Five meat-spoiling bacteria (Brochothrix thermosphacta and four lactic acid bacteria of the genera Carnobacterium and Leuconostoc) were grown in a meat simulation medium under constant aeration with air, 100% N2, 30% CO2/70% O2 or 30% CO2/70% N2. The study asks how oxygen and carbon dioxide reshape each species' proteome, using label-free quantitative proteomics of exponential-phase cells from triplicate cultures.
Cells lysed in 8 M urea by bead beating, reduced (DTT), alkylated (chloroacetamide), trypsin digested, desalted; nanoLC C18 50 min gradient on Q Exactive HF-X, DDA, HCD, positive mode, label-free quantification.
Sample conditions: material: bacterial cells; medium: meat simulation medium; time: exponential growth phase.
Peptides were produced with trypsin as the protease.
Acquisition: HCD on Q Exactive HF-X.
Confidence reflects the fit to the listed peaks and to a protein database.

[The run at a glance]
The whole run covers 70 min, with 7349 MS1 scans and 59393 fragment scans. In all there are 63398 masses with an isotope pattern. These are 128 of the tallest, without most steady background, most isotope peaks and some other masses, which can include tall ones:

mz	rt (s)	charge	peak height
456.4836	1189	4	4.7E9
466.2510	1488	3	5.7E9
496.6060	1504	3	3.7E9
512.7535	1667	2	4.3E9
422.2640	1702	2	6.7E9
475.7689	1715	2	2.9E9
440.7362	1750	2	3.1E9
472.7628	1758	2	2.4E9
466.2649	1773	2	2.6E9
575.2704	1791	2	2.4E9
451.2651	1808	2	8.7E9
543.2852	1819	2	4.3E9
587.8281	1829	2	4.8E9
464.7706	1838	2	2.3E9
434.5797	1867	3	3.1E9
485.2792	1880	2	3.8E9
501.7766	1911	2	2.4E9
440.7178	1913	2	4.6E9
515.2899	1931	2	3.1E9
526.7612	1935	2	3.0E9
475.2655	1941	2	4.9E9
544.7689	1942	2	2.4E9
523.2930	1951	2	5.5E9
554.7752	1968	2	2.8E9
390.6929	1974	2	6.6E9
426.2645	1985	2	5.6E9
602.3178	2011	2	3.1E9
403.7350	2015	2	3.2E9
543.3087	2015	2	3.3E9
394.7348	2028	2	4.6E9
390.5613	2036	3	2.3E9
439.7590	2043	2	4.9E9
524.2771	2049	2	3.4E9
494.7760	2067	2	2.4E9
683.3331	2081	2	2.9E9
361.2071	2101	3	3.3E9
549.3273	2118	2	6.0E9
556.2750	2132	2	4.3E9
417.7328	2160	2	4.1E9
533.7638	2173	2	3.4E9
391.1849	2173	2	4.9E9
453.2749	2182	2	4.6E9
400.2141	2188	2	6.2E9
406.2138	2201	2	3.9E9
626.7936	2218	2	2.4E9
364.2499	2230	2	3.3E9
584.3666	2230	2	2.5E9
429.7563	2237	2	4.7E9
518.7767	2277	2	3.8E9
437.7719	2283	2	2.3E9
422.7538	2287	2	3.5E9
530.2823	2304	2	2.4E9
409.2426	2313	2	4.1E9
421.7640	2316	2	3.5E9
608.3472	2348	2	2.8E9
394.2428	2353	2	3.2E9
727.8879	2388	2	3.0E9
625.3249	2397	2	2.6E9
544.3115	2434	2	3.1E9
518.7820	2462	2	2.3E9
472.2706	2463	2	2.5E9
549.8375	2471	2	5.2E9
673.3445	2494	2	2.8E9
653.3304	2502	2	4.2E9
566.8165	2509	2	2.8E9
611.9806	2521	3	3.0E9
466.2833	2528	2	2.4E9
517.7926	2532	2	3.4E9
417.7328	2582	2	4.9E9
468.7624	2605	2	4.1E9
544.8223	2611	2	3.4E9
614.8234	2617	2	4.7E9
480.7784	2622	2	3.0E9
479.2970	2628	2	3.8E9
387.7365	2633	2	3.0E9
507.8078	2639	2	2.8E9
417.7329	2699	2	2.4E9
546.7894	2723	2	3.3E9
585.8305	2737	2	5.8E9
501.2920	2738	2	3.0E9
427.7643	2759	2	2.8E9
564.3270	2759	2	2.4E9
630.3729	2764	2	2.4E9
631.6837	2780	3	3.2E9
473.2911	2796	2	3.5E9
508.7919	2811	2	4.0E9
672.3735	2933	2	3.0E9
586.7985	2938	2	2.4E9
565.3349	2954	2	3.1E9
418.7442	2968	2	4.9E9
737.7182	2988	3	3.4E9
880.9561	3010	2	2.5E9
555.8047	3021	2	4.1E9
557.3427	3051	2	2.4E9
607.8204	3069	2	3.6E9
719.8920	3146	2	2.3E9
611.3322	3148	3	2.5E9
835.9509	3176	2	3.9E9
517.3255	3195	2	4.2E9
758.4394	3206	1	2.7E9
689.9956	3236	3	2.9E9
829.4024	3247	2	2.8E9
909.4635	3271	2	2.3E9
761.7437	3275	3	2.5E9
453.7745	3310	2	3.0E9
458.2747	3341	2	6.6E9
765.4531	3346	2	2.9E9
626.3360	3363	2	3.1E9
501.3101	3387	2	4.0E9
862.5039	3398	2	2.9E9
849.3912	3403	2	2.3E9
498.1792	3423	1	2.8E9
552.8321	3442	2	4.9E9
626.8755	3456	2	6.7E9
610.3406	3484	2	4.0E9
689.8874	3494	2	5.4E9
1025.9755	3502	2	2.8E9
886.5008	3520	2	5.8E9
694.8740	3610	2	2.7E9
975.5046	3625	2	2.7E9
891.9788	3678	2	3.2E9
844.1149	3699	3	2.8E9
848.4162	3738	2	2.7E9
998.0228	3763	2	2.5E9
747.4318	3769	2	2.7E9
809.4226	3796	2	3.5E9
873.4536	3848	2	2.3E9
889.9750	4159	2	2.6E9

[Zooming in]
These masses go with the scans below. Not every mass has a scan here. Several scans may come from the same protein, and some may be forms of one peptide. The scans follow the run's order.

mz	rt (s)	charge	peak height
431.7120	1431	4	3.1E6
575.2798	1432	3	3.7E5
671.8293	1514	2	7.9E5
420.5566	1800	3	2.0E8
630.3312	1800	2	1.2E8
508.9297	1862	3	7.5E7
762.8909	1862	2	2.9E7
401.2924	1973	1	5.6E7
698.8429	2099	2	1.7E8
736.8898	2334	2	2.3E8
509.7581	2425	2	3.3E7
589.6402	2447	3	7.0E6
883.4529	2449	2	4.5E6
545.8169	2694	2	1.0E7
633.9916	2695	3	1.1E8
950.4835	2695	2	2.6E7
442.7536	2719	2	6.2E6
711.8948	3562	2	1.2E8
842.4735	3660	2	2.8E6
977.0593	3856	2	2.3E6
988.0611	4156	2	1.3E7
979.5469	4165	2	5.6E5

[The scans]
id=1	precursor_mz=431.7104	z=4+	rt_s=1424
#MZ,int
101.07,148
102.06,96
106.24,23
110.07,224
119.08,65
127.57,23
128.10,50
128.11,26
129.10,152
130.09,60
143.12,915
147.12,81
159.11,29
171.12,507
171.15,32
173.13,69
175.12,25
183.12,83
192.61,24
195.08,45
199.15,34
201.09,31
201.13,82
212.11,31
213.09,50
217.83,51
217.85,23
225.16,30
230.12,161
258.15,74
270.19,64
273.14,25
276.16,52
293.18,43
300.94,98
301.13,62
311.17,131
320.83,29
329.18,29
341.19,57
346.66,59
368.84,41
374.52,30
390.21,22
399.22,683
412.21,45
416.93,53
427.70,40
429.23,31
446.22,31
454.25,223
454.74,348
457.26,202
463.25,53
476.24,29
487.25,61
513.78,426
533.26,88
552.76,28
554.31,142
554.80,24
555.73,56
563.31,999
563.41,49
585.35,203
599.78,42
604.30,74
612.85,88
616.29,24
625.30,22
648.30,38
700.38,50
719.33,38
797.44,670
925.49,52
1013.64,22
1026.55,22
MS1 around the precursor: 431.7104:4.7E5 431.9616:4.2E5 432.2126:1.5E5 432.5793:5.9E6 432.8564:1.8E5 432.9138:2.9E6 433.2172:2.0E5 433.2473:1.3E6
Ions assigned: immonium E = 102.06, immonium H = 110.07, y1-18 = 129.10, y1-17 = 130.09, y1 = 147.12, y2-18 = 258.15, y2 = 276.16, b3-17 = 412.21, b3 = 429.23, y4 = 476.24, y5 = 533.26, y11^2+ = 599.78, y6 = 604.30, b11-17^2+ = 616.29, y12^2+ = 648.30, y7 = 719.33
ID: KYHPDLNHDAGAEEK
Assignment confidence: probable, 90%
From: Chaperone protein DnaJ (C122C_0303, A0A9Q3SXK0)

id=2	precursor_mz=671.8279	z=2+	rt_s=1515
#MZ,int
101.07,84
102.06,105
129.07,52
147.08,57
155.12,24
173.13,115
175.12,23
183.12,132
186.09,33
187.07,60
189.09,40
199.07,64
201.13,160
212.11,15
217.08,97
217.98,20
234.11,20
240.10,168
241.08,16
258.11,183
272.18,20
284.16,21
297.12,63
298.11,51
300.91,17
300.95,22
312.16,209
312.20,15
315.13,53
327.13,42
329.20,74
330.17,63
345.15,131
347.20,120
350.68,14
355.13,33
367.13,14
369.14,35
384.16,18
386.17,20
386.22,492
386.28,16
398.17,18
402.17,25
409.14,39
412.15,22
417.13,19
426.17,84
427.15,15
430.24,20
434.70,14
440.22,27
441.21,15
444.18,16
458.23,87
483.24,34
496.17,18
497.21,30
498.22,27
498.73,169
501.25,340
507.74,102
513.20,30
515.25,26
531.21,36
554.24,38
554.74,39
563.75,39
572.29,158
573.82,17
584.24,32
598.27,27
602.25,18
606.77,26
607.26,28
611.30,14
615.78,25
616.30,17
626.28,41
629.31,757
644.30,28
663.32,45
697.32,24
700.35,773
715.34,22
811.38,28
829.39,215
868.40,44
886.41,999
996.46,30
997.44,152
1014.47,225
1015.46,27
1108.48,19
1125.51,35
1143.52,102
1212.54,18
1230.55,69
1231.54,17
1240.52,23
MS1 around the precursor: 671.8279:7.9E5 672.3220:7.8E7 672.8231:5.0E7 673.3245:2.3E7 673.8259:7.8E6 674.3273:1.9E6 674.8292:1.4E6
Ions assigned: immonium Q = 101.07, immonium E = 102.06, a2 = 173.13, y1 = 175.12, b2-18 = 183.12, b2 = 201.13, internal-GGP = 212.11, internal-GEA-18 = 240.10, internal-GEA = 258.11, y2 = 272.18, internal-EQG-18 = 297.12, b3-18 = 312.16, internal-EQG = 315.13, internal-SEQ-18 = 327.13, y3 = 329.20, b3 = 330.17, internal-SEQ = 345.15, internal-QGEA = 386.17, y4 = 386.22, internal-SEQG = 402.17, a4 = 430.24, y10-17^2+ = 434.70, b4-18 = 440.22, internal-EQGE = 444.18, b4 = 458.23, y5-17 = 483.24, b5-17 = 498.22, y11-17^2+ = 498.73, b5 = 515.25, y13-17^2+ = 606.77, y7-17 = 611.30, b6-18 = 626.28, b6 = 644.30, p-17^2+ = 663.32, b7-18 = 697.32, b7 = 715.34, y9-17 = 811.38, y10-17 = 868.40, y11-17 = 996.46, b11-17 = 997.44, y12-17 = 1125.51, y13-17 = 1212.54
ID: LSEQGEAGANGGPR
Assignment confidence: confident, 99%
From: Chaperone protein DnaJ (C122C_0303, A0A9Q3SXK0)

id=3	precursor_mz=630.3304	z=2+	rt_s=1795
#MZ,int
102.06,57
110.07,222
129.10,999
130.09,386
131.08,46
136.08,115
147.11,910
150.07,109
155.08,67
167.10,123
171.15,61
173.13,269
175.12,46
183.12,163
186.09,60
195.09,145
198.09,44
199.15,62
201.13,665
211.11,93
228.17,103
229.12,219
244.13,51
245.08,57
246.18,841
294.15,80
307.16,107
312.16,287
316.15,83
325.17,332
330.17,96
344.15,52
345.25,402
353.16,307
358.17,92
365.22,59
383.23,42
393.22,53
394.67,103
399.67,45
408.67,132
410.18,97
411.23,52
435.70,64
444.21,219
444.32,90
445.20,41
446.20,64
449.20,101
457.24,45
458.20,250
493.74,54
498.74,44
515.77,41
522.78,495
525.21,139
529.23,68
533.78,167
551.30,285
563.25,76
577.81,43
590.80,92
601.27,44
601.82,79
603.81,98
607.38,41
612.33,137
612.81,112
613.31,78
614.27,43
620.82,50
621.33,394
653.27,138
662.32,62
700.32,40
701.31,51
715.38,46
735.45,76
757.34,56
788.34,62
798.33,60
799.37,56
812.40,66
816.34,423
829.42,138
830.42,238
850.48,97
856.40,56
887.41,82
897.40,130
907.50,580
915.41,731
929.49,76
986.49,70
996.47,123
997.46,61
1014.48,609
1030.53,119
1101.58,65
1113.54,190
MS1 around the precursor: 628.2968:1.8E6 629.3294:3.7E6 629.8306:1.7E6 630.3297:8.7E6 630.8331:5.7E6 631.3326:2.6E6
Ions assigned: immonium H = 110.07, y1-18 = 129.10, y1-17 = 130.09, a2 = 131.08, immonium Y = 136.08, y1 = 147.11, internal-GH-28 = 167.10, internal-VV-28 = 171.15, internal-GH = 195.09, b3-18 = 198.09, internal-VV = 199.15, y2-18 = 228.17, y2 = 246.18, a4 = 325.17, y3 = 345.25, b4 = 353.16, b8-18^2+ = 399.67, b8^2+ = 408.67, b5 = 410.18, y4 = 444.32, b9-18^2+ = 449.20, b9^2+ = 458.20, b10-18^2+ = 498.74, y9^2+ = 522.78, b6 = 525.21, y10^2+ = 551.30, y11^2+ = 601.82, y5 = 607.38, p-18^2+ = 621.33, b7 = 653.27, y6 = 735.45, a8 = 788.34, b8-18 = 798.33, b8 = 816.34, y7 = 850.48, a9 = 887.41, b9-18 = 897.40, y8 = 907.50, b9 = 915.41, b10-18 = 996.47, b10-17 = 997.46, b10 = 1014.48, y10 = 1101.58, b11 = 1113.54
ID: GTGHGDQYVVVK
Assignment confidence: confident, 99%
From: Chaperone protein DnaJ (C122C_0303, A0A9Q3SXK0)

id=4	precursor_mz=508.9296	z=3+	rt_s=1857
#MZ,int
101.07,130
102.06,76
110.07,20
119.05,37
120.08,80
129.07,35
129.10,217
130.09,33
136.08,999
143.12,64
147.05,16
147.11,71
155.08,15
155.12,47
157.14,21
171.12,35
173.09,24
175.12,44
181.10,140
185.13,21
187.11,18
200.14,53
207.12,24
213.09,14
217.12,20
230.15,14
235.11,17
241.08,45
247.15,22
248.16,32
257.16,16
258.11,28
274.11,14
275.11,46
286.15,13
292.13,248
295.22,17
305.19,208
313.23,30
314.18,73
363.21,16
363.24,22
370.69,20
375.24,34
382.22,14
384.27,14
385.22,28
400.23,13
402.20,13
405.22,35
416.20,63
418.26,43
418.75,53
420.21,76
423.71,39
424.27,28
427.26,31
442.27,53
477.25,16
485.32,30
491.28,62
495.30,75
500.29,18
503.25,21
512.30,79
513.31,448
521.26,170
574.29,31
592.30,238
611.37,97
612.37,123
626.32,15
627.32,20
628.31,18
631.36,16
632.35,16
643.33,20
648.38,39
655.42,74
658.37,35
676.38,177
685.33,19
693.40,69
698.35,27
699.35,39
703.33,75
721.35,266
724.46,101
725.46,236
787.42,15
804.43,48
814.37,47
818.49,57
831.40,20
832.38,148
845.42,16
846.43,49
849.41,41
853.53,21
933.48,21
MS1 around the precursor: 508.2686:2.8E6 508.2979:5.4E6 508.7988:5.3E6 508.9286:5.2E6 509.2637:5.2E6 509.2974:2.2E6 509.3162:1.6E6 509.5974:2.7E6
Ions assigned: immonium Q = 101.07, immonium E = 102.06, y1-18 = 129.10, y1-17 = 130.09, immonium Y = 136.08, y1 = 147.11, internal-AT-18 = 155.08, internal-AL-28 = 157.14, internal-AT = 173.09, internal-AL = 185.13, b2 = 200.14, internal-AY-28 = 207.12, y2-18 = 230.15, internal-AY = 235.11, y2 = 248.16, b5^2+ = 257.16, internal-QE = 258.11, internal-TDG = 274.11, b3-18 = 295.22, y3 = 305.19, b3 = 313.23, internal-ALE = 314.18, y4-18 = 402.20, y8-18^2+ = 416.20, y4 = 420.21, b4 = 442.27, a5 = 485.32, b5-18 = 495.30, b5 = 513.31, y5 = 521.26, y6-18 = 574.29, y6 = 592.30, a6 = 648.38, b6-18 = 658.37, b6 = 676.38, y7-18 = 703.33, y7 = 721.35, b7 = 804.43, y8-18 = 831.40, y8-17 = 832.38, y8 = 849.41, b8 = 933.48
ID: KALEAYQEATDGTK
Assignment confidence: confident, 99%
From: Chaperone protein DnaJ (C122C_0303, A0A9Q3SXK0)
Probable co-eluting peptide: YQIVHTVR [z=2] - y1 = 175.12, b2 = 292.13, y3 = 375.24, b3 = 405.22, y4 = 512.30, y5 = 611.37, y6 = 724.46

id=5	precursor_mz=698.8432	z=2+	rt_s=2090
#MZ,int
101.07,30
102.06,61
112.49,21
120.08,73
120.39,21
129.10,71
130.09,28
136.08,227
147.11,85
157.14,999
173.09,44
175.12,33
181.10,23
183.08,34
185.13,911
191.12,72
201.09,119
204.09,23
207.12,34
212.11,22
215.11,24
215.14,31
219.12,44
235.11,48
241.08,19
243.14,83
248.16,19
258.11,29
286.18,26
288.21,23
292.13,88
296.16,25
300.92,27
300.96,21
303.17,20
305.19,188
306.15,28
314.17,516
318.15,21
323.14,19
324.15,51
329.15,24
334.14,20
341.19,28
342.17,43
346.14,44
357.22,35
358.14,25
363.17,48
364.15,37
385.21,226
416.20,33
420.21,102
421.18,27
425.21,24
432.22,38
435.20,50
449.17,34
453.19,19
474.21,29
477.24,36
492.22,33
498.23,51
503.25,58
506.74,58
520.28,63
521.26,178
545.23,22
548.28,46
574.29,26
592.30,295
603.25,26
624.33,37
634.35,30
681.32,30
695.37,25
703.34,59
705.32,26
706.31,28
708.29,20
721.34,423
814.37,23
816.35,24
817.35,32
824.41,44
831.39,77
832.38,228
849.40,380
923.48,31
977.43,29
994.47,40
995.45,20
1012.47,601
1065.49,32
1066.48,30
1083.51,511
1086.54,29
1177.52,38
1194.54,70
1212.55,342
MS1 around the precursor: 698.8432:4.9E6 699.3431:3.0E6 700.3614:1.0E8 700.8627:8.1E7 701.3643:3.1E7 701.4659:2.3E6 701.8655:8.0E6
Relative to scan 4, this peptide measures about 128.10 Da lighter. Shared peaks include that scan's y1, y2, y3, y4, y5, y6, y7 and y8. Moved by the same mass: that scan's b3 to 185.13 (b2 here), b4 to 314.17 (b3 here), b5 to 385.21 (b4 here), b6 to 548.28 (b5 here).
Ions assigned: immonium Q = 101.07, immonium E = 102.06, y1-18 = 129.10, y1-17 = 130.09, immonium Y = 136.08, y1 = 147.11, a2 = 157.14, internal-AT = 173.09, internal-EA-18 = 183.08, b2 = 185.13, internal-EA = 201.09, internal-AY-28 = 207.12, internal-LE-28 = 215.14, internal-AY = 235.11, internal-LE = 243.14, y2 = 248.16, internal-QE = 258.11, a3 = 286.18, internal-YQ = 292.13, b3-18 = 296.16, y3 = 305.19, b3 = 314.17, internal-QEA = 329.15, internal-EAY-18 = 346.14, a4 = 357.22, internal-AYQ = 363.17, internal-EAY = 364.15, b4 = 385.21, y8-18^2+ = 416.20, y4 = 420.21, internal-YQE = 421.18, y8^2+ = 425.21, internal-LEAY = 477.24, internal-EAYQ = 492.22, y9-17^2+ = 498.23, y5-18 = 503.25, y9^2+ = 506.74, a5 = 520.28, y5 = 521.26, b5 = 548.28, y6-18 = 574.29, y6 = 592.30, y7-18 = 703.34, y7 = 721.34, y8-18 = 831.39, y8-17 = 832.38, y8 = 849.40, y9-18 = 994.47, y9-17 = 995.45, y9 = 1012.47, y10-18 = 1065.49, y10-17 = 1066.48, y10 = 1083.51, y11-18 = 1194.54, y11 = 1212.55
ID: ALEAYQEATDGTK
Assignment confidence: confident, 99%
From: Chaperone protein DnaJ (C122C_0303, A0A9Q3SXK0)

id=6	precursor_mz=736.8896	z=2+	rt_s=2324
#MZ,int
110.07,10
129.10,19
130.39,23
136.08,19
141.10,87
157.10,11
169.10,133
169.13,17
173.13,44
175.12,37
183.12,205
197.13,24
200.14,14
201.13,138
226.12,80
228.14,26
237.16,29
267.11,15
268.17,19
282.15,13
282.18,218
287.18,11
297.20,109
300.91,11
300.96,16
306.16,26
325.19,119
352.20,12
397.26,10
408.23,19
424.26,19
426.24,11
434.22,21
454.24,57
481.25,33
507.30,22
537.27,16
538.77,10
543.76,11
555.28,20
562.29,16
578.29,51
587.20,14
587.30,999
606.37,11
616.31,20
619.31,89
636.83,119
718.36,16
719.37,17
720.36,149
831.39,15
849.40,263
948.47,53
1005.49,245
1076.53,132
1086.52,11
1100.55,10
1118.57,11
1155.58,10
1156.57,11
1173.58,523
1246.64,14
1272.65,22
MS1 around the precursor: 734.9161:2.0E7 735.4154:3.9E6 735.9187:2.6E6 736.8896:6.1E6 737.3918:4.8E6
Ions assigned: internal-GV-28 = 129.10, internal-PA-28 = 141.10, internal-GV = 157.10, internal-PA = 169.10, internal-VP-28 = 169.13, a2 = 173.13, y1 = 175.12, b2-18 = 183.12, internal-VP = 197.13, b2 = 201.13, internal-PAG = 226.12, internal-AGV = 228.14, internal-VPA = 268.17, b3-18 = 282.18, y2 = 306.16, internal-VPAG = 325.19, y3 = 434.22, internal-PAGVE = 454.24, b6-18 = 507.30, y10^2+ = 538.77, internal-PAGVET = 555.28, y4 = 562.29, y11-18^2+ = 578.29, y11^2+ = 587.30, b7-18 = 606.37, y5 = 619.31, y12^2+ = 636.83, y6 = 720.36, y7-18 = 831.39, y7 = 849.40, y8 = 948.47, y9 = 1005.49, y10 = 1076.53, y11-18 = 1155.58, y11-18 M+1 = 1156.57, y11 = 1173.58, y12 = 1272.65
ID: VTVPAGVETGQQMR
Assignment confidence: confident, 99%
From: Chaperone protein DnaJ (C122C_0303, A0A9Q3SXK0)

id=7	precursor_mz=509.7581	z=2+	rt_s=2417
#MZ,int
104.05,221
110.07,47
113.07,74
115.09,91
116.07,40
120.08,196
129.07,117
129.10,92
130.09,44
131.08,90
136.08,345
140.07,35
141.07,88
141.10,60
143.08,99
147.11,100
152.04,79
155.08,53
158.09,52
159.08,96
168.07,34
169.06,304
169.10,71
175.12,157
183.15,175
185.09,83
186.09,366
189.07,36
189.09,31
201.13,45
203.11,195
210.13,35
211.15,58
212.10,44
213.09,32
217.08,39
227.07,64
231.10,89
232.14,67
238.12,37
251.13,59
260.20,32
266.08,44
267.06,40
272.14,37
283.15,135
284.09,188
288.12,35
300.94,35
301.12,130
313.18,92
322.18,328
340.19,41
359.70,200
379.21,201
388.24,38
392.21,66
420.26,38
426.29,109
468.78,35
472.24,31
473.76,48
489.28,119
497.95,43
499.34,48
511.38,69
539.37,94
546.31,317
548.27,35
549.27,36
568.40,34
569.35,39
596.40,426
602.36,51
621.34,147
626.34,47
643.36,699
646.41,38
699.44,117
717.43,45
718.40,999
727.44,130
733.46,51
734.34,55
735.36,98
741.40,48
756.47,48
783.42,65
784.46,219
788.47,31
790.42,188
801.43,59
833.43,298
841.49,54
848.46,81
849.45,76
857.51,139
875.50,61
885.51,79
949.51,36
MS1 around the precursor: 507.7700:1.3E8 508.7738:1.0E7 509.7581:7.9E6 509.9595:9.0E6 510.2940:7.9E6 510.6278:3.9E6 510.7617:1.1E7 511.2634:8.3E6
Ions assigned: immonium F = 120.08, a2 = 158.09, b2-17 = 169.06, y1 = 175.12, b2 = 186.09, y2 = 232.14, b3-17 = 284.09, b3 = 301.12, internal-PIE = 340.19, y6^2+ = 359.70, y3 = 379.21, y8-18^2+ = 472.24, y5 = 621.34, y6 = 718.40, y7 = 833.43
ID: GQDPIEFGR
Assignment confidence: confident, 99%
From: Drug resistance transporter, EmrB/QacA family (C122C_0278, A0A9Q3SYG0)
Probable co-eluting peptide: RVIGIGMGTPGTVNR [z=3] - y3 = 388.24, b4 = 426.29, y4 = 489.28, b5 = 539.37, y5 = 546.31, b6 = 596.40, y6 = 643.36, b7 = 727.44, b8 = 784.46, y8 = 801.43, b9 = 885.51

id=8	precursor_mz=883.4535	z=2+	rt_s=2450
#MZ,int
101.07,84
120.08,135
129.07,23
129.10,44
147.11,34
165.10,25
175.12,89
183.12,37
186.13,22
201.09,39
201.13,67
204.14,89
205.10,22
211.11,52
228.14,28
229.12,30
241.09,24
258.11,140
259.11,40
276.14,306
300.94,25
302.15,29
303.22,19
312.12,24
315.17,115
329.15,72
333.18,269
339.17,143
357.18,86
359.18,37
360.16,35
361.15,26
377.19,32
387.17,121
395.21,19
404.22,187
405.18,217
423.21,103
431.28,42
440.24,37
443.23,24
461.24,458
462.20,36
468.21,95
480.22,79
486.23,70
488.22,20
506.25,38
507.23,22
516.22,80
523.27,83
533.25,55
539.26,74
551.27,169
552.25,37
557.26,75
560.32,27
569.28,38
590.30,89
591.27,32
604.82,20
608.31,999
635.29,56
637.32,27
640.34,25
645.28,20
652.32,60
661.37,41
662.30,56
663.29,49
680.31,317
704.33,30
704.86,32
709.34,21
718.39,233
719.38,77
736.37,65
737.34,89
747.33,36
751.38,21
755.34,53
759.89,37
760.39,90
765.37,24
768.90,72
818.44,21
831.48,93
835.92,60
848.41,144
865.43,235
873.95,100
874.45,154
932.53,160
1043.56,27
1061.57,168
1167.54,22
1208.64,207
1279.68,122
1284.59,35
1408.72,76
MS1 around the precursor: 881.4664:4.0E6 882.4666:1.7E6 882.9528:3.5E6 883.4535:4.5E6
Ions assigned: immonium Q = 101.07, immonium F = 120.08, y1 = 175.12, a2 = 201.13, b2-18 = 211.11, b2 = 229.12, y2 = 303.22, internal-QEA = 329.15, b3-18 = 339.17, b3 = 357.18, y3 = 431.28, b4-18 = 468.21, b4 = 486.23, b5-18 = 539.26, b5 = 557.26, y4 = 560.32, y10^2+ = 604.82, y11^2+ = 640.34, y5 = 661.37, b6 = 704.33, y12^2+ = 704.86, y6 = 718.39, y13-18^2+ = 759.89, y13-17^2+ = 760.39, y13^2+ = 768.90, y14^2+ = 818.44, y7 = 831.48, p-18^2+ = 873.95, p-17^2+ = 874.45, y8 = 932.53, y9-18 = 1043.56, y9 = 1061.57, y10 = 1208.64, y11 = 1279.68, y12 = 1408.72
ID: EVQEAFETLGTEQKR picked at isotope +1
Assignment confidence: confident, 99%
From: Chaperone protein DnaJ (C122C_0303, A0A9Q3SXK0)

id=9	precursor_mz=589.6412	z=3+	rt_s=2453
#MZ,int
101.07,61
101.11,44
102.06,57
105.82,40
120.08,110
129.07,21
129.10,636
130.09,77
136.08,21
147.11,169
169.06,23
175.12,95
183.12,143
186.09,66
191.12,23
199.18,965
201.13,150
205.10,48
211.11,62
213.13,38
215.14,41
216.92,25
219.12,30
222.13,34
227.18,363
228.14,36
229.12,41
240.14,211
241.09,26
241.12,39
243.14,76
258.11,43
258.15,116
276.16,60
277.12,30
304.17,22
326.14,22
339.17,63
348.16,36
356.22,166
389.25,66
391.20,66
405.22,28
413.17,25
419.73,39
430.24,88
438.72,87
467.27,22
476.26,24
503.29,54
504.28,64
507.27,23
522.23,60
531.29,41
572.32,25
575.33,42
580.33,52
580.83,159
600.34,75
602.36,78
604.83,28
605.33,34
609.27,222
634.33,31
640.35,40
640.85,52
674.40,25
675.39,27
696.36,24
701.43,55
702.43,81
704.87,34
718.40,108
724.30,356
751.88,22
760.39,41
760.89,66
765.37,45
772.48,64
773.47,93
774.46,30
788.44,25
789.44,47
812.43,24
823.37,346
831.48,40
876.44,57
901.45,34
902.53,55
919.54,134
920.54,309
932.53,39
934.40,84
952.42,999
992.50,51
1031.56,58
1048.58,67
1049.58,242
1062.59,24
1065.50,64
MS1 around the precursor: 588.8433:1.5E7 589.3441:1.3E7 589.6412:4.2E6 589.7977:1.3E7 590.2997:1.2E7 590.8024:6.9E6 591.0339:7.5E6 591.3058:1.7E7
Ions assigned: immonium Q = 101.07, immonium K = 101.11, a1 = 102.06, immonium F = 120.08, y1 = 175.12, a2 = 201.13, b2-18 = 211.11, b2 = 229.12, b3-18 = 339.17, y9^2+ = 531.29, y10^2+ = 604.83, y10^2+ M+1 = 605.33, y11^2+ = 640.35, y11^2+ M+1 = 640.85, y12-17^2+ = 696.36, y12^2+ = 704.87, y6 = 718.40, y13-17^2+ = 760.39, y13-17^2+ M+1 = 760.89, y7 = 831.48, y8 = 932.53
ID: EVQEAFETLGTEQKR picked at isotope +2
Assignment confidence: probable, 90%
From: Chaperone protein DnaJ (C122C_0303, A0A9Q3SXK0)

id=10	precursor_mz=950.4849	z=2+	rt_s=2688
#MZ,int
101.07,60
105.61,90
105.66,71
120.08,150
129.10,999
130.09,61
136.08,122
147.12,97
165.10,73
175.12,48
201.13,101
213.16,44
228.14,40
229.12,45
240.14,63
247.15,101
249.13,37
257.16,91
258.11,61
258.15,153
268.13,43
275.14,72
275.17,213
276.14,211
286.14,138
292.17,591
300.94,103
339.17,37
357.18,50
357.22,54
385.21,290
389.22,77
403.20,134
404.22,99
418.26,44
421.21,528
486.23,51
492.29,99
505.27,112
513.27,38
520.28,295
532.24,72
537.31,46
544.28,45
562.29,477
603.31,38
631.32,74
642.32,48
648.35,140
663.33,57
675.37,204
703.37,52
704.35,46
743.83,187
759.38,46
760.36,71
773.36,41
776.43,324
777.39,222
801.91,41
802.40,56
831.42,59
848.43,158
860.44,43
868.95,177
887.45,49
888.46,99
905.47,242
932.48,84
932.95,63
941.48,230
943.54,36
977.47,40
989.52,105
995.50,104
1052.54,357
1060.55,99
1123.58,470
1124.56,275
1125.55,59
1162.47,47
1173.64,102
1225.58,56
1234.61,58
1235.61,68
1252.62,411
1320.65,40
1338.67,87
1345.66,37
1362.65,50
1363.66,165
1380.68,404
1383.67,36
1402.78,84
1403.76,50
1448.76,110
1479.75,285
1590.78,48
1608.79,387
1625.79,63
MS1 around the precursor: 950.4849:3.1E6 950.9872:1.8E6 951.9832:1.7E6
Ions assigned: immonium Q = 101.07, immonium F = 120.08, y1-18 = 129.10, y1-17 = 130.09, immonium Y = 136.08, y1 = 147.12, internal-EV-28 = 201.13, internal-VQ = 228.14, internal-EV = 229.12, y2-18 = 257.16, internal-QE = 258.11, y2-17 = 258.15, b2-17 = 275.14, y2 = 275.17, b2 = 292.17, internal-EVQ-18 = 339.17, internal-EVQ = 357.18, internal-KEV = 357.22, b3-18 = 403.20, y3 = 404.22, b3 = 421.21, a4 = 492.29, y4 = 505.27, b4 = 520.28, y5-18 = 544.28, y5 = 562.29, b5-17 = 631.32, b5 = 648.35, y6 = 675.37, b6-18 = 759.38, b6-17 = 760.36, y7 = 776.43, b6 = 777.39, b7 = 848.43, y15-17^2+ = 860.44, y15^2+ = 868.95, y8-18 = 887.45, y8 = 905.47, p-18^2+ = 941.48, b8 = 995.50, y9 = 1052.54, y10 = 1123.58, b10 = 1225.58, y11-18 = 1234.61, y11-18 M+1 = 1235.61, y11 = 1252.62, b11-18 = 1320.65, b11 = 1338.67, y12-17 = 1363.66, y12 = 1380.68, y13 = 1479.75, y14-18 = 1590.78, y14 = 1608.79, b14 = 1625.79
ID: YKEVQEAFETLGTEQK
Assignment confidence: confident, 99%
From: Chaperone protein DnaJ (C122C_0303, A0A9Q3SXK0)

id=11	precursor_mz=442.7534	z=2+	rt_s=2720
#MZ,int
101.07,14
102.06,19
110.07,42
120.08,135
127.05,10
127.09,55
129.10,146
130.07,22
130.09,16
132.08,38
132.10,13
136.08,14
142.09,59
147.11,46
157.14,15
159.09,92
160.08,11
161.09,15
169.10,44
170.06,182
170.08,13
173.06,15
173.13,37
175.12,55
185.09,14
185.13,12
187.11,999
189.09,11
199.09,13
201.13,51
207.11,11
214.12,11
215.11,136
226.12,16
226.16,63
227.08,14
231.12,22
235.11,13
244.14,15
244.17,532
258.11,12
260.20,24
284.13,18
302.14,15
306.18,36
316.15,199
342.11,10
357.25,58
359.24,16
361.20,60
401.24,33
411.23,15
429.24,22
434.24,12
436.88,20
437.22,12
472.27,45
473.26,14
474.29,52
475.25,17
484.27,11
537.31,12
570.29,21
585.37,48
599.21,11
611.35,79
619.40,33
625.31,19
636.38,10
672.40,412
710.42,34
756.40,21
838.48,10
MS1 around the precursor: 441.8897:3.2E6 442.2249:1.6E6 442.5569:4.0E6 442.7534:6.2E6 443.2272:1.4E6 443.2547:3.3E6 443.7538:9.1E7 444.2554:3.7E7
Ions assigned: nothing assigned
ID: not identified

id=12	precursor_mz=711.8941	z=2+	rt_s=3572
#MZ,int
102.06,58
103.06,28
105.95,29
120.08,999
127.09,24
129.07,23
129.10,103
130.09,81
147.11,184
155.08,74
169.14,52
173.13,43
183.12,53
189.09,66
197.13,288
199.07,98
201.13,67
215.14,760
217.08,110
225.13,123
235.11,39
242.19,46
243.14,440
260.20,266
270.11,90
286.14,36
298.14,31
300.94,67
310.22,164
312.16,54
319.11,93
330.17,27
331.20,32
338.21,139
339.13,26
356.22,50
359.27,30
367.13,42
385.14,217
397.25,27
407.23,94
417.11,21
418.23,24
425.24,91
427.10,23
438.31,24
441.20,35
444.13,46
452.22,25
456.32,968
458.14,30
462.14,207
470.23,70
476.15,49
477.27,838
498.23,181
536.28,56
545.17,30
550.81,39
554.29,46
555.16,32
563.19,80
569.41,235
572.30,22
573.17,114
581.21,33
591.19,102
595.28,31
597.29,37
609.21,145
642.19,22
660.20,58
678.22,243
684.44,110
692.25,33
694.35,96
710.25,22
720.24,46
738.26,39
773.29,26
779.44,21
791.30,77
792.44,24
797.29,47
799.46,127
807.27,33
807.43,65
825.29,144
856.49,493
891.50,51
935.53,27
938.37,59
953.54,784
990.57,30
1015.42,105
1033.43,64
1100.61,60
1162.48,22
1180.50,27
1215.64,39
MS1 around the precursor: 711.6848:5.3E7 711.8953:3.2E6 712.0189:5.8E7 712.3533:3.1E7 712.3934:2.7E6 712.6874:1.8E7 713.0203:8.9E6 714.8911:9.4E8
Ions assigned: immonium F = 120.08, y1-18 = 129.10, y1-17 = 130.09, y1 = 147.11, b3 = 286.14, y3 = 331.20, y4 = 418.23, y7 = 792.44, y8 = 891.50, y9 = 990.57
ID: GDLFVVFQVSPSK
Assignment confidence: probable, 90%
From: Chaperone protein DnaJ (C122C_0303, A0A9Q3SXK0)

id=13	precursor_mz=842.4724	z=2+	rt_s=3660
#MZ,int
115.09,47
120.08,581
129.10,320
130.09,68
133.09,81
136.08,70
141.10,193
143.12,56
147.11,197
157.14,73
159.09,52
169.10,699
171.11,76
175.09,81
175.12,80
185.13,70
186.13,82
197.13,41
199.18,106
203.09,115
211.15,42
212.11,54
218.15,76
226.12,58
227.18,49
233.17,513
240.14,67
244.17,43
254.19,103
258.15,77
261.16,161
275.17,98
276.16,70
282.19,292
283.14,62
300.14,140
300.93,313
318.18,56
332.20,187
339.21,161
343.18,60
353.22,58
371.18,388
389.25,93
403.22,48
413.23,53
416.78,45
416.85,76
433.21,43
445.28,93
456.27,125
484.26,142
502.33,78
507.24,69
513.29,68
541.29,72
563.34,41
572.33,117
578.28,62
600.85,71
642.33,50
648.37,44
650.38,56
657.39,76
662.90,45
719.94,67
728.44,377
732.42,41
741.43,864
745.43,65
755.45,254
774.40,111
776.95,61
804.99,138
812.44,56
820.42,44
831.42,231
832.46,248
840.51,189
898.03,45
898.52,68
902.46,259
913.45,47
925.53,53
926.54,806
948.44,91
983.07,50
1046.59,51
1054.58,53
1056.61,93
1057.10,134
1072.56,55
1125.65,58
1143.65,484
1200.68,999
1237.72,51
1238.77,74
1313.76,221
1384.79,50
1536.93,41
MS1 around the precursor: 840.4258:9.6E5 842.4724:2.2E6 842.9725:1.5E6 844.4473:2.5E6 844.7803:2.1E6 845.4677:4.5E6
Ions assigned: y1-18 = 129.10, y1-17 = 130.09, y1 = 147.11, immonium W = 159.09, a2 = 175.09, b2 = 203.09, internal-APA = 240.14, y2-18 = 258.15, y2 = 276.16, internal-PAI = 282.19, b3 = 300.14, internal-PAIG = 339.21, a4 = 343.18, internal-APAI = 353.22, b4 = 371.18, y3 = 389.25, a5 = 456.27, b5 = 484.26, y4 = 502.33, a6 = 513.29, b6 = 541.29, y10^2+ = 572.33, y11^2+ = 600.85, internal-PTLSGW = 642.33, y12-18^2+ = 648.37, y12^2+ = 657.39, y14-18^2+ = 732.42, y14^2+ = 741.43, y6 = 745.43, y15^2+ = 776.95, y7 = 832.46, y9 = 1046.59, y10-18 = 1125.65, y10 = 1143.65, y11 = 1200.68, y12 = 1313.76, y13 = 1384.79
ID: MAPAIGPTLSGWILEK
Assignment confidence: confident, 99%
From: Drug resistance transporter, EmrB/QacA family (C122C_0278, A0A9Q3SYG0)

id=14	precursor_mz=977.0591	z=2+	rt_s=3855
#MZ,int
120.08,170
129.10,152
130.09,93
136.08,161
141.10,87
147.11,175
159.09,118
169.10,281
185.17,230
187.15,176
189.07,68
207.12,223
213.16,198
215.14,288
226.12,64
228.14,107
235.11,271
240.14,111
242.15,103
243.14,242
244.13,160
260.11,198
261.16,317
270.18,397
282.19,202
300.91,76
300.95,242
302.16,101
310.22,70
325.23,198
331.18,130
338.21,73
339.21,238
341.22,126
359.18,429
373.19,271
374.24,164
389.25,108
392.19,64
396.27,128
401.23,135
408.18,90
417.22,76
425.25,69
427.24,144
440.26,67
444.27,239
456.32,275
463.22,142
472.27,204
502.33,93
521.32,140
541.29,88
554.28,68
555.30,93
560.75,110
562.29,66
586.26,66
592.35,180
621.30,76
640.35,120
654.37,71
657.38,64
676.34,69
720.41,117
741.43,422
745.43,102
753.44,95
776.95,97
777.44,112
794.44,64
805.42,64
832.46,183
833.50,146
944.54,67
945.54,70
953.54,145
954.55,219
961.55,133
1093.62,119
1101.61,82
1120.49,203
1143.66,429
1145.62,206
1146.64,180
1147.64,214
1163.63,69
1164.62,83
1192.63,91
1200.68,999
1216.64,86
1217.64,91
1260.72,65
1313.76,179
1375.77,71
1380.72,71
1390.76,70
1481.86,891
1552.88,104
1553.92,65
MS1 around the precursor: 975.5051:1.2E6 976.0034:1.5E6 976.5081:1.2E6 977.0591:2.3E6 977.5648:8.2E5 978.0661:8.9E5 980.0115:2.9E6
Compared with scan 13, the neutral mass is about 269.17 Da heavier. Shared peaks include scan 13's y6, y7, y10, y11, y12, y12^2+, y14^2+ and y15^2+. Shifted by that mass: scan 13's b2 to 472.27 (b5 here), b4 to 640.35 (b7 here), b5 to 753.44 (b8 here).
Ions assigned: y1-18 = 129.10, y1-17 = 130.09, y1 = 147.11, immonium W = 159.09, a2 = 185.17, b2 = 213.16, internal-APA = 240.14, internal-AIG = 242.15, internal-GMA = 260.11, b3 = 270.18, internal-PAI = 282.19, internal-IGM = 302.16, internal-PAIG = 339.21, y3 = 389.25, b4 = 401.23, a5 = 444.27, b5 = 472.27, y4 = 502.33, b7 = 640.35, y12^2+ = 657.38, y14^2+ = 741.43, y6 = 745.43, b8 = 753.44, y15^2+ = 776.95, y15^2+ M+1 = 777.44, y7 = 832.46, y8 = 945.54, y10 = 1143.66, y11 = 1200.68, y12 = 1313.76, y14 = 1481.86, y15 = 1552.88
ID: VIGMAPAIGPTLSGWILEK
Assignment confidence: confident, 99%
From: Drug resistance transporter, EmrB/QacA family (C122C_0278, A0A9Q3SYG0)

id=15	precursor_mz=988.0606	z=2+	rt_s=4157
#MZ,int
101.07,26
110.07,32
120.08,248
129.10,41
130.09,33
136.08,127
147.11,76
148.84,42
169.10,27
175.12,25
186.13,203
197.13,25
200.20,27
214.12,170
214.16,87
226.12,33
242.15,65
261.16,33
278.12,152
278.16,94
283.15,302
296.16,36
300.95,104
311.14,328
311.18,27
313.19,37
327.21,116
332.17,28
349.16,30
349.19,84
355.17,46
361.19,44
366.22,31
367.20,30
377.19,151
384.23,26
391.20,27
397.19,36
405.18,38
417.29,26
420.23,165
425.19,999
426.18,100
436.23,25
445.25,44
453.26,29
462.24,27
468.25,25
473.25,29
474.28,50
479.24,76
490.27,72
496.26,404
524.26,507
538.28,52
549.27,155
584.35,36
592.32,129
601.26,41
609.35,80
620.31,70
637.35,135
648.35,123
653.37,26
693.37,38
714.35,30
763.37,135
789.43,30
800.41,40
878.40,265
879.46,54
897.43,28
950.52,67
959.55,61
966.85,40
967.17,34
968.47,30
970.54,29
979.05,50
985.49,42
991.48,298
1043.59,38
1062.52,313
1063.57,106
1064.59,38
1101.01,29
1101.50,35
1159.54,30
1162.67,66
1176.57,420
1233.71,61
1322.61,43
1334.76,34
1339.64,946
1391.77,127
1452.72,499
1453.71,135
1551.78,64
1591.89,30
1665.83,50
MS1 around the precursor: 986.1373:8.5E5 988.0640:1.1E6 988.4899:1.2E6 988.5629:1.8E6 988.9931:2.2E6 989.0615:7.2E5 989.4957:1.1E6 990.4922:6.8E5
Ions assigned: a1 = 101.07, y1-18 = 129.10, y1-17 = 130.09, y1 = 147.11, a2 = 214.16, b2 = 242.15, b3-17 = 296.16, b3 = 313.19, b4-18 = 366.22, b4-17 = 367.20, b4 = 384.23, b5-18 = 453.26, b6 = 584.35, y6 = 693.37, y9 = 950.52, p-18^2+ = 979.05, y11 = 1162.67, y12 = 1233.71, y13 = 1334.76, y14 = 1391.77, y16 = 1591.89
ID: QIAASLGTAVLASVMQSVTK
Assignment confidence: probable, 90%
From: Drug resistance transporter, EmrB/QacA family (C122C_0278, A0A9Q3SYG0)

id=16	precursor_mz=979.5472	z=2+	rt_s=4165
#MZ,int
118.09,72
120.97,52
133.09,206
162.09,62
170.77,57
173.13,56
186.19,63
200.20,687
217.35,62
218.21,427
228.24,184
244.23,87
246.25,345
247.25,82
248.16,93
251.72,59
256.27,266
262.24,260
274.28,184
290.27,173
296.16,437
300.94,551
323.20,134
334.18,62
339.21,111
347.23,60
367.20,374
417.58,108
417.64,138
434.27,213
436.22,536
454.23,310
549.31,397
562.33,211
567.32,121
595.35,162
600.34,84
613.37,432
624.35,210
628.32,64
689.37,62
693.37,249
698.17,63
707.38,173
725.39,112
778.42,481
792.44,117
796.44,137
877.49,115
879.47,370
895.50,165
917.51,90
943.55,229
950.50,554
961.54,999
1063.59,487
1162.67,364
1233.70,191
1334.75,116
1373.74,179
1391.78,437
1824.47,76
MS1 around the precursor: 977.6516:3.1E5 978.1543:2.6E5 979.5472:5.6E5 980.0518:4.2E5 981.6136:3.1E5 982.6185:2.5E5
Compared with scan 15, the neutral mass is about 17.03 Da lighter. Recurring here: scan 15's y6, y9, y11, y12, y13 and y14. Shifted by that mass: scan 15's b3 to 296.16, b4 to 367.20, b6 to 567.32.
Ions assigned: y2 = 248.16, b3 = 296.16, a4 = 339.21, y3 = 347.23, b4 = 367.20, y4 = 434.27, b5-18 = 436.22, b5 = 454.23, b6-18 = 549.31, y5 = 562.33, b6 = 567.32, b7 = 624.35, y6 = 693.37, b8-18 = 707.38, b8 = 725.39, b9-18 = 778.42, y7 = 792.44, y16^2+ = 796.44, b10-18 = 877.49, y8 = 879.47, b10 = 895.50, y9 = 950.50, y10 = 1063.59, y11 = 1162.67, y12 = 1233.70, y13 = 1334.75, y14-18 = 1373.74, y14 = 1391.78
ID: [Gln->pyro-Glu]-QIAASLGTAVLASVMQSVTK
Assignment confidence: confident, 99%
From: Drug resistance transporter, EmrB/QacA family (C122C_0278, A0A9Q3SYG0)

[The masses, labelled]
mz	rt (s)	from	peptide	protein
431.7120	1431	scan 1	KYHPDLNHDAGAEEK	Chaperone protein DnaJ (A0A9Q3SXK0)
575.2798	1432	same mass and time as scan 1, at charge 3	KYHPDLNHDAGAEEK	Chaperone protein DnaJ (A0A9Q3SXK0)
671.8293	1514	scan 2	LSEQGEAGANGGPR	Chaperone protein DnaJ (A0A9Q3SXK0)
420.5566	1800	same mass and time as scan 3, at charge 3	GTGHGDQYVVVK	Chaperone protein DnaJ (A0A9Q3SXK0)
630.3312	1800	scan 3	GTGHGDQYVVVK	Chaperone protein DnaJ (A0A9Q3SXK0)
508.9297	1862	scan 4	KALEAYQEATDGTK	Chaperone protein DnaJ (A0A9Q3SXK0)
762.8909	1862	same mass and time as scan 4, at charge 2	KALEAYQEATDGTK	Chaperone protein DnaJ (A0A9Q3SXK0)
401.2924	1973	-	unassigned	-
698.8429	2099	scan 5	ALEAYQEATDGTK	Chaperone protein DnaJ (A0A9Q3SXK0)
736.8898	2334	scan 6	VTVPAGVETGQQMR	Chaperone protein DnaJ (A0A9Q3SXK0)
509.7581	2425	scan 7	GQDPIEFGR	Drug resistance transporter, EmrB/QacA family (A0A9Q3SYG0)
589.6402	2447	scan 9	EVQEAFETLGTEQKR picked at isotope +2	Chaperone protein DnaJ (A0A9Q3SXK0)
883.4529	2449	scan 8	EVQEAFETLGTEQKR picked at isotope +1	Chaperone protein DnaJ (A0A9Q3SXK0)
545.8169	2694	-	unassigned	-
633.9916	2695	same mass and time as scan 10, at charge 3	YKEVQEAFETLGTEQK	Chaperone protein DnaJ (A0A9Q3SXK0)
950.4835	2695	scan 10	YKEVQEAFETLGTEQK	Chaperone protein DnaJ (A0A9Q3SXK0)
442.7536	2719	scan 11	unassigned	-
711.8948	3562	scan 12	GDLFVVFQVSPSK	Chaperone protein DnaJ (A0A9Q3SXK0)
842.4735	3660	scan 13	MAPAIGPTLSGWILEK	Drug resistance transporter, EmrB/QacA family (A0A9Q3SYG0)
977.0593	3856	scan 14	VIGMAPAIGPTLSGWILEK	Drug resistance transporter, EmrB/QacA family (A0A9Q3SYG0)
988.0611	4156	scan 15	QIAASLGTAVLASVMQSVTK	Drug resistance transporter, EmrB/QacA family (A0A9Q3SYG0)
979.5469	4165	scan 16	[Gln->pyro-Glu]-QIAASLGTAVLASVMQSVTK	Drug resistance transporter, EmrB/QacA family (A0A9Q3SYG0)

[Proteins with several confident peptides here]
- Scans 1, 2, 3, 4, 5, 6, 8, 9, 10 and 12: 9 peptides of Chaperone protein DnaJ (C122C_0303, A0A9Q3SXK0). These scans cover residues 31-62, 153-193, 255-266 and 279-292 of its 300 residues.
- Scans 7, 13, 14, 15 and 16: 4 peptides of Drug resistance transporter, EmrB/QacA family (C122C_0278, A0A9Q3SYG0). These scans cover residues 151-169, 419-438 and 448-456 of its 500 residues.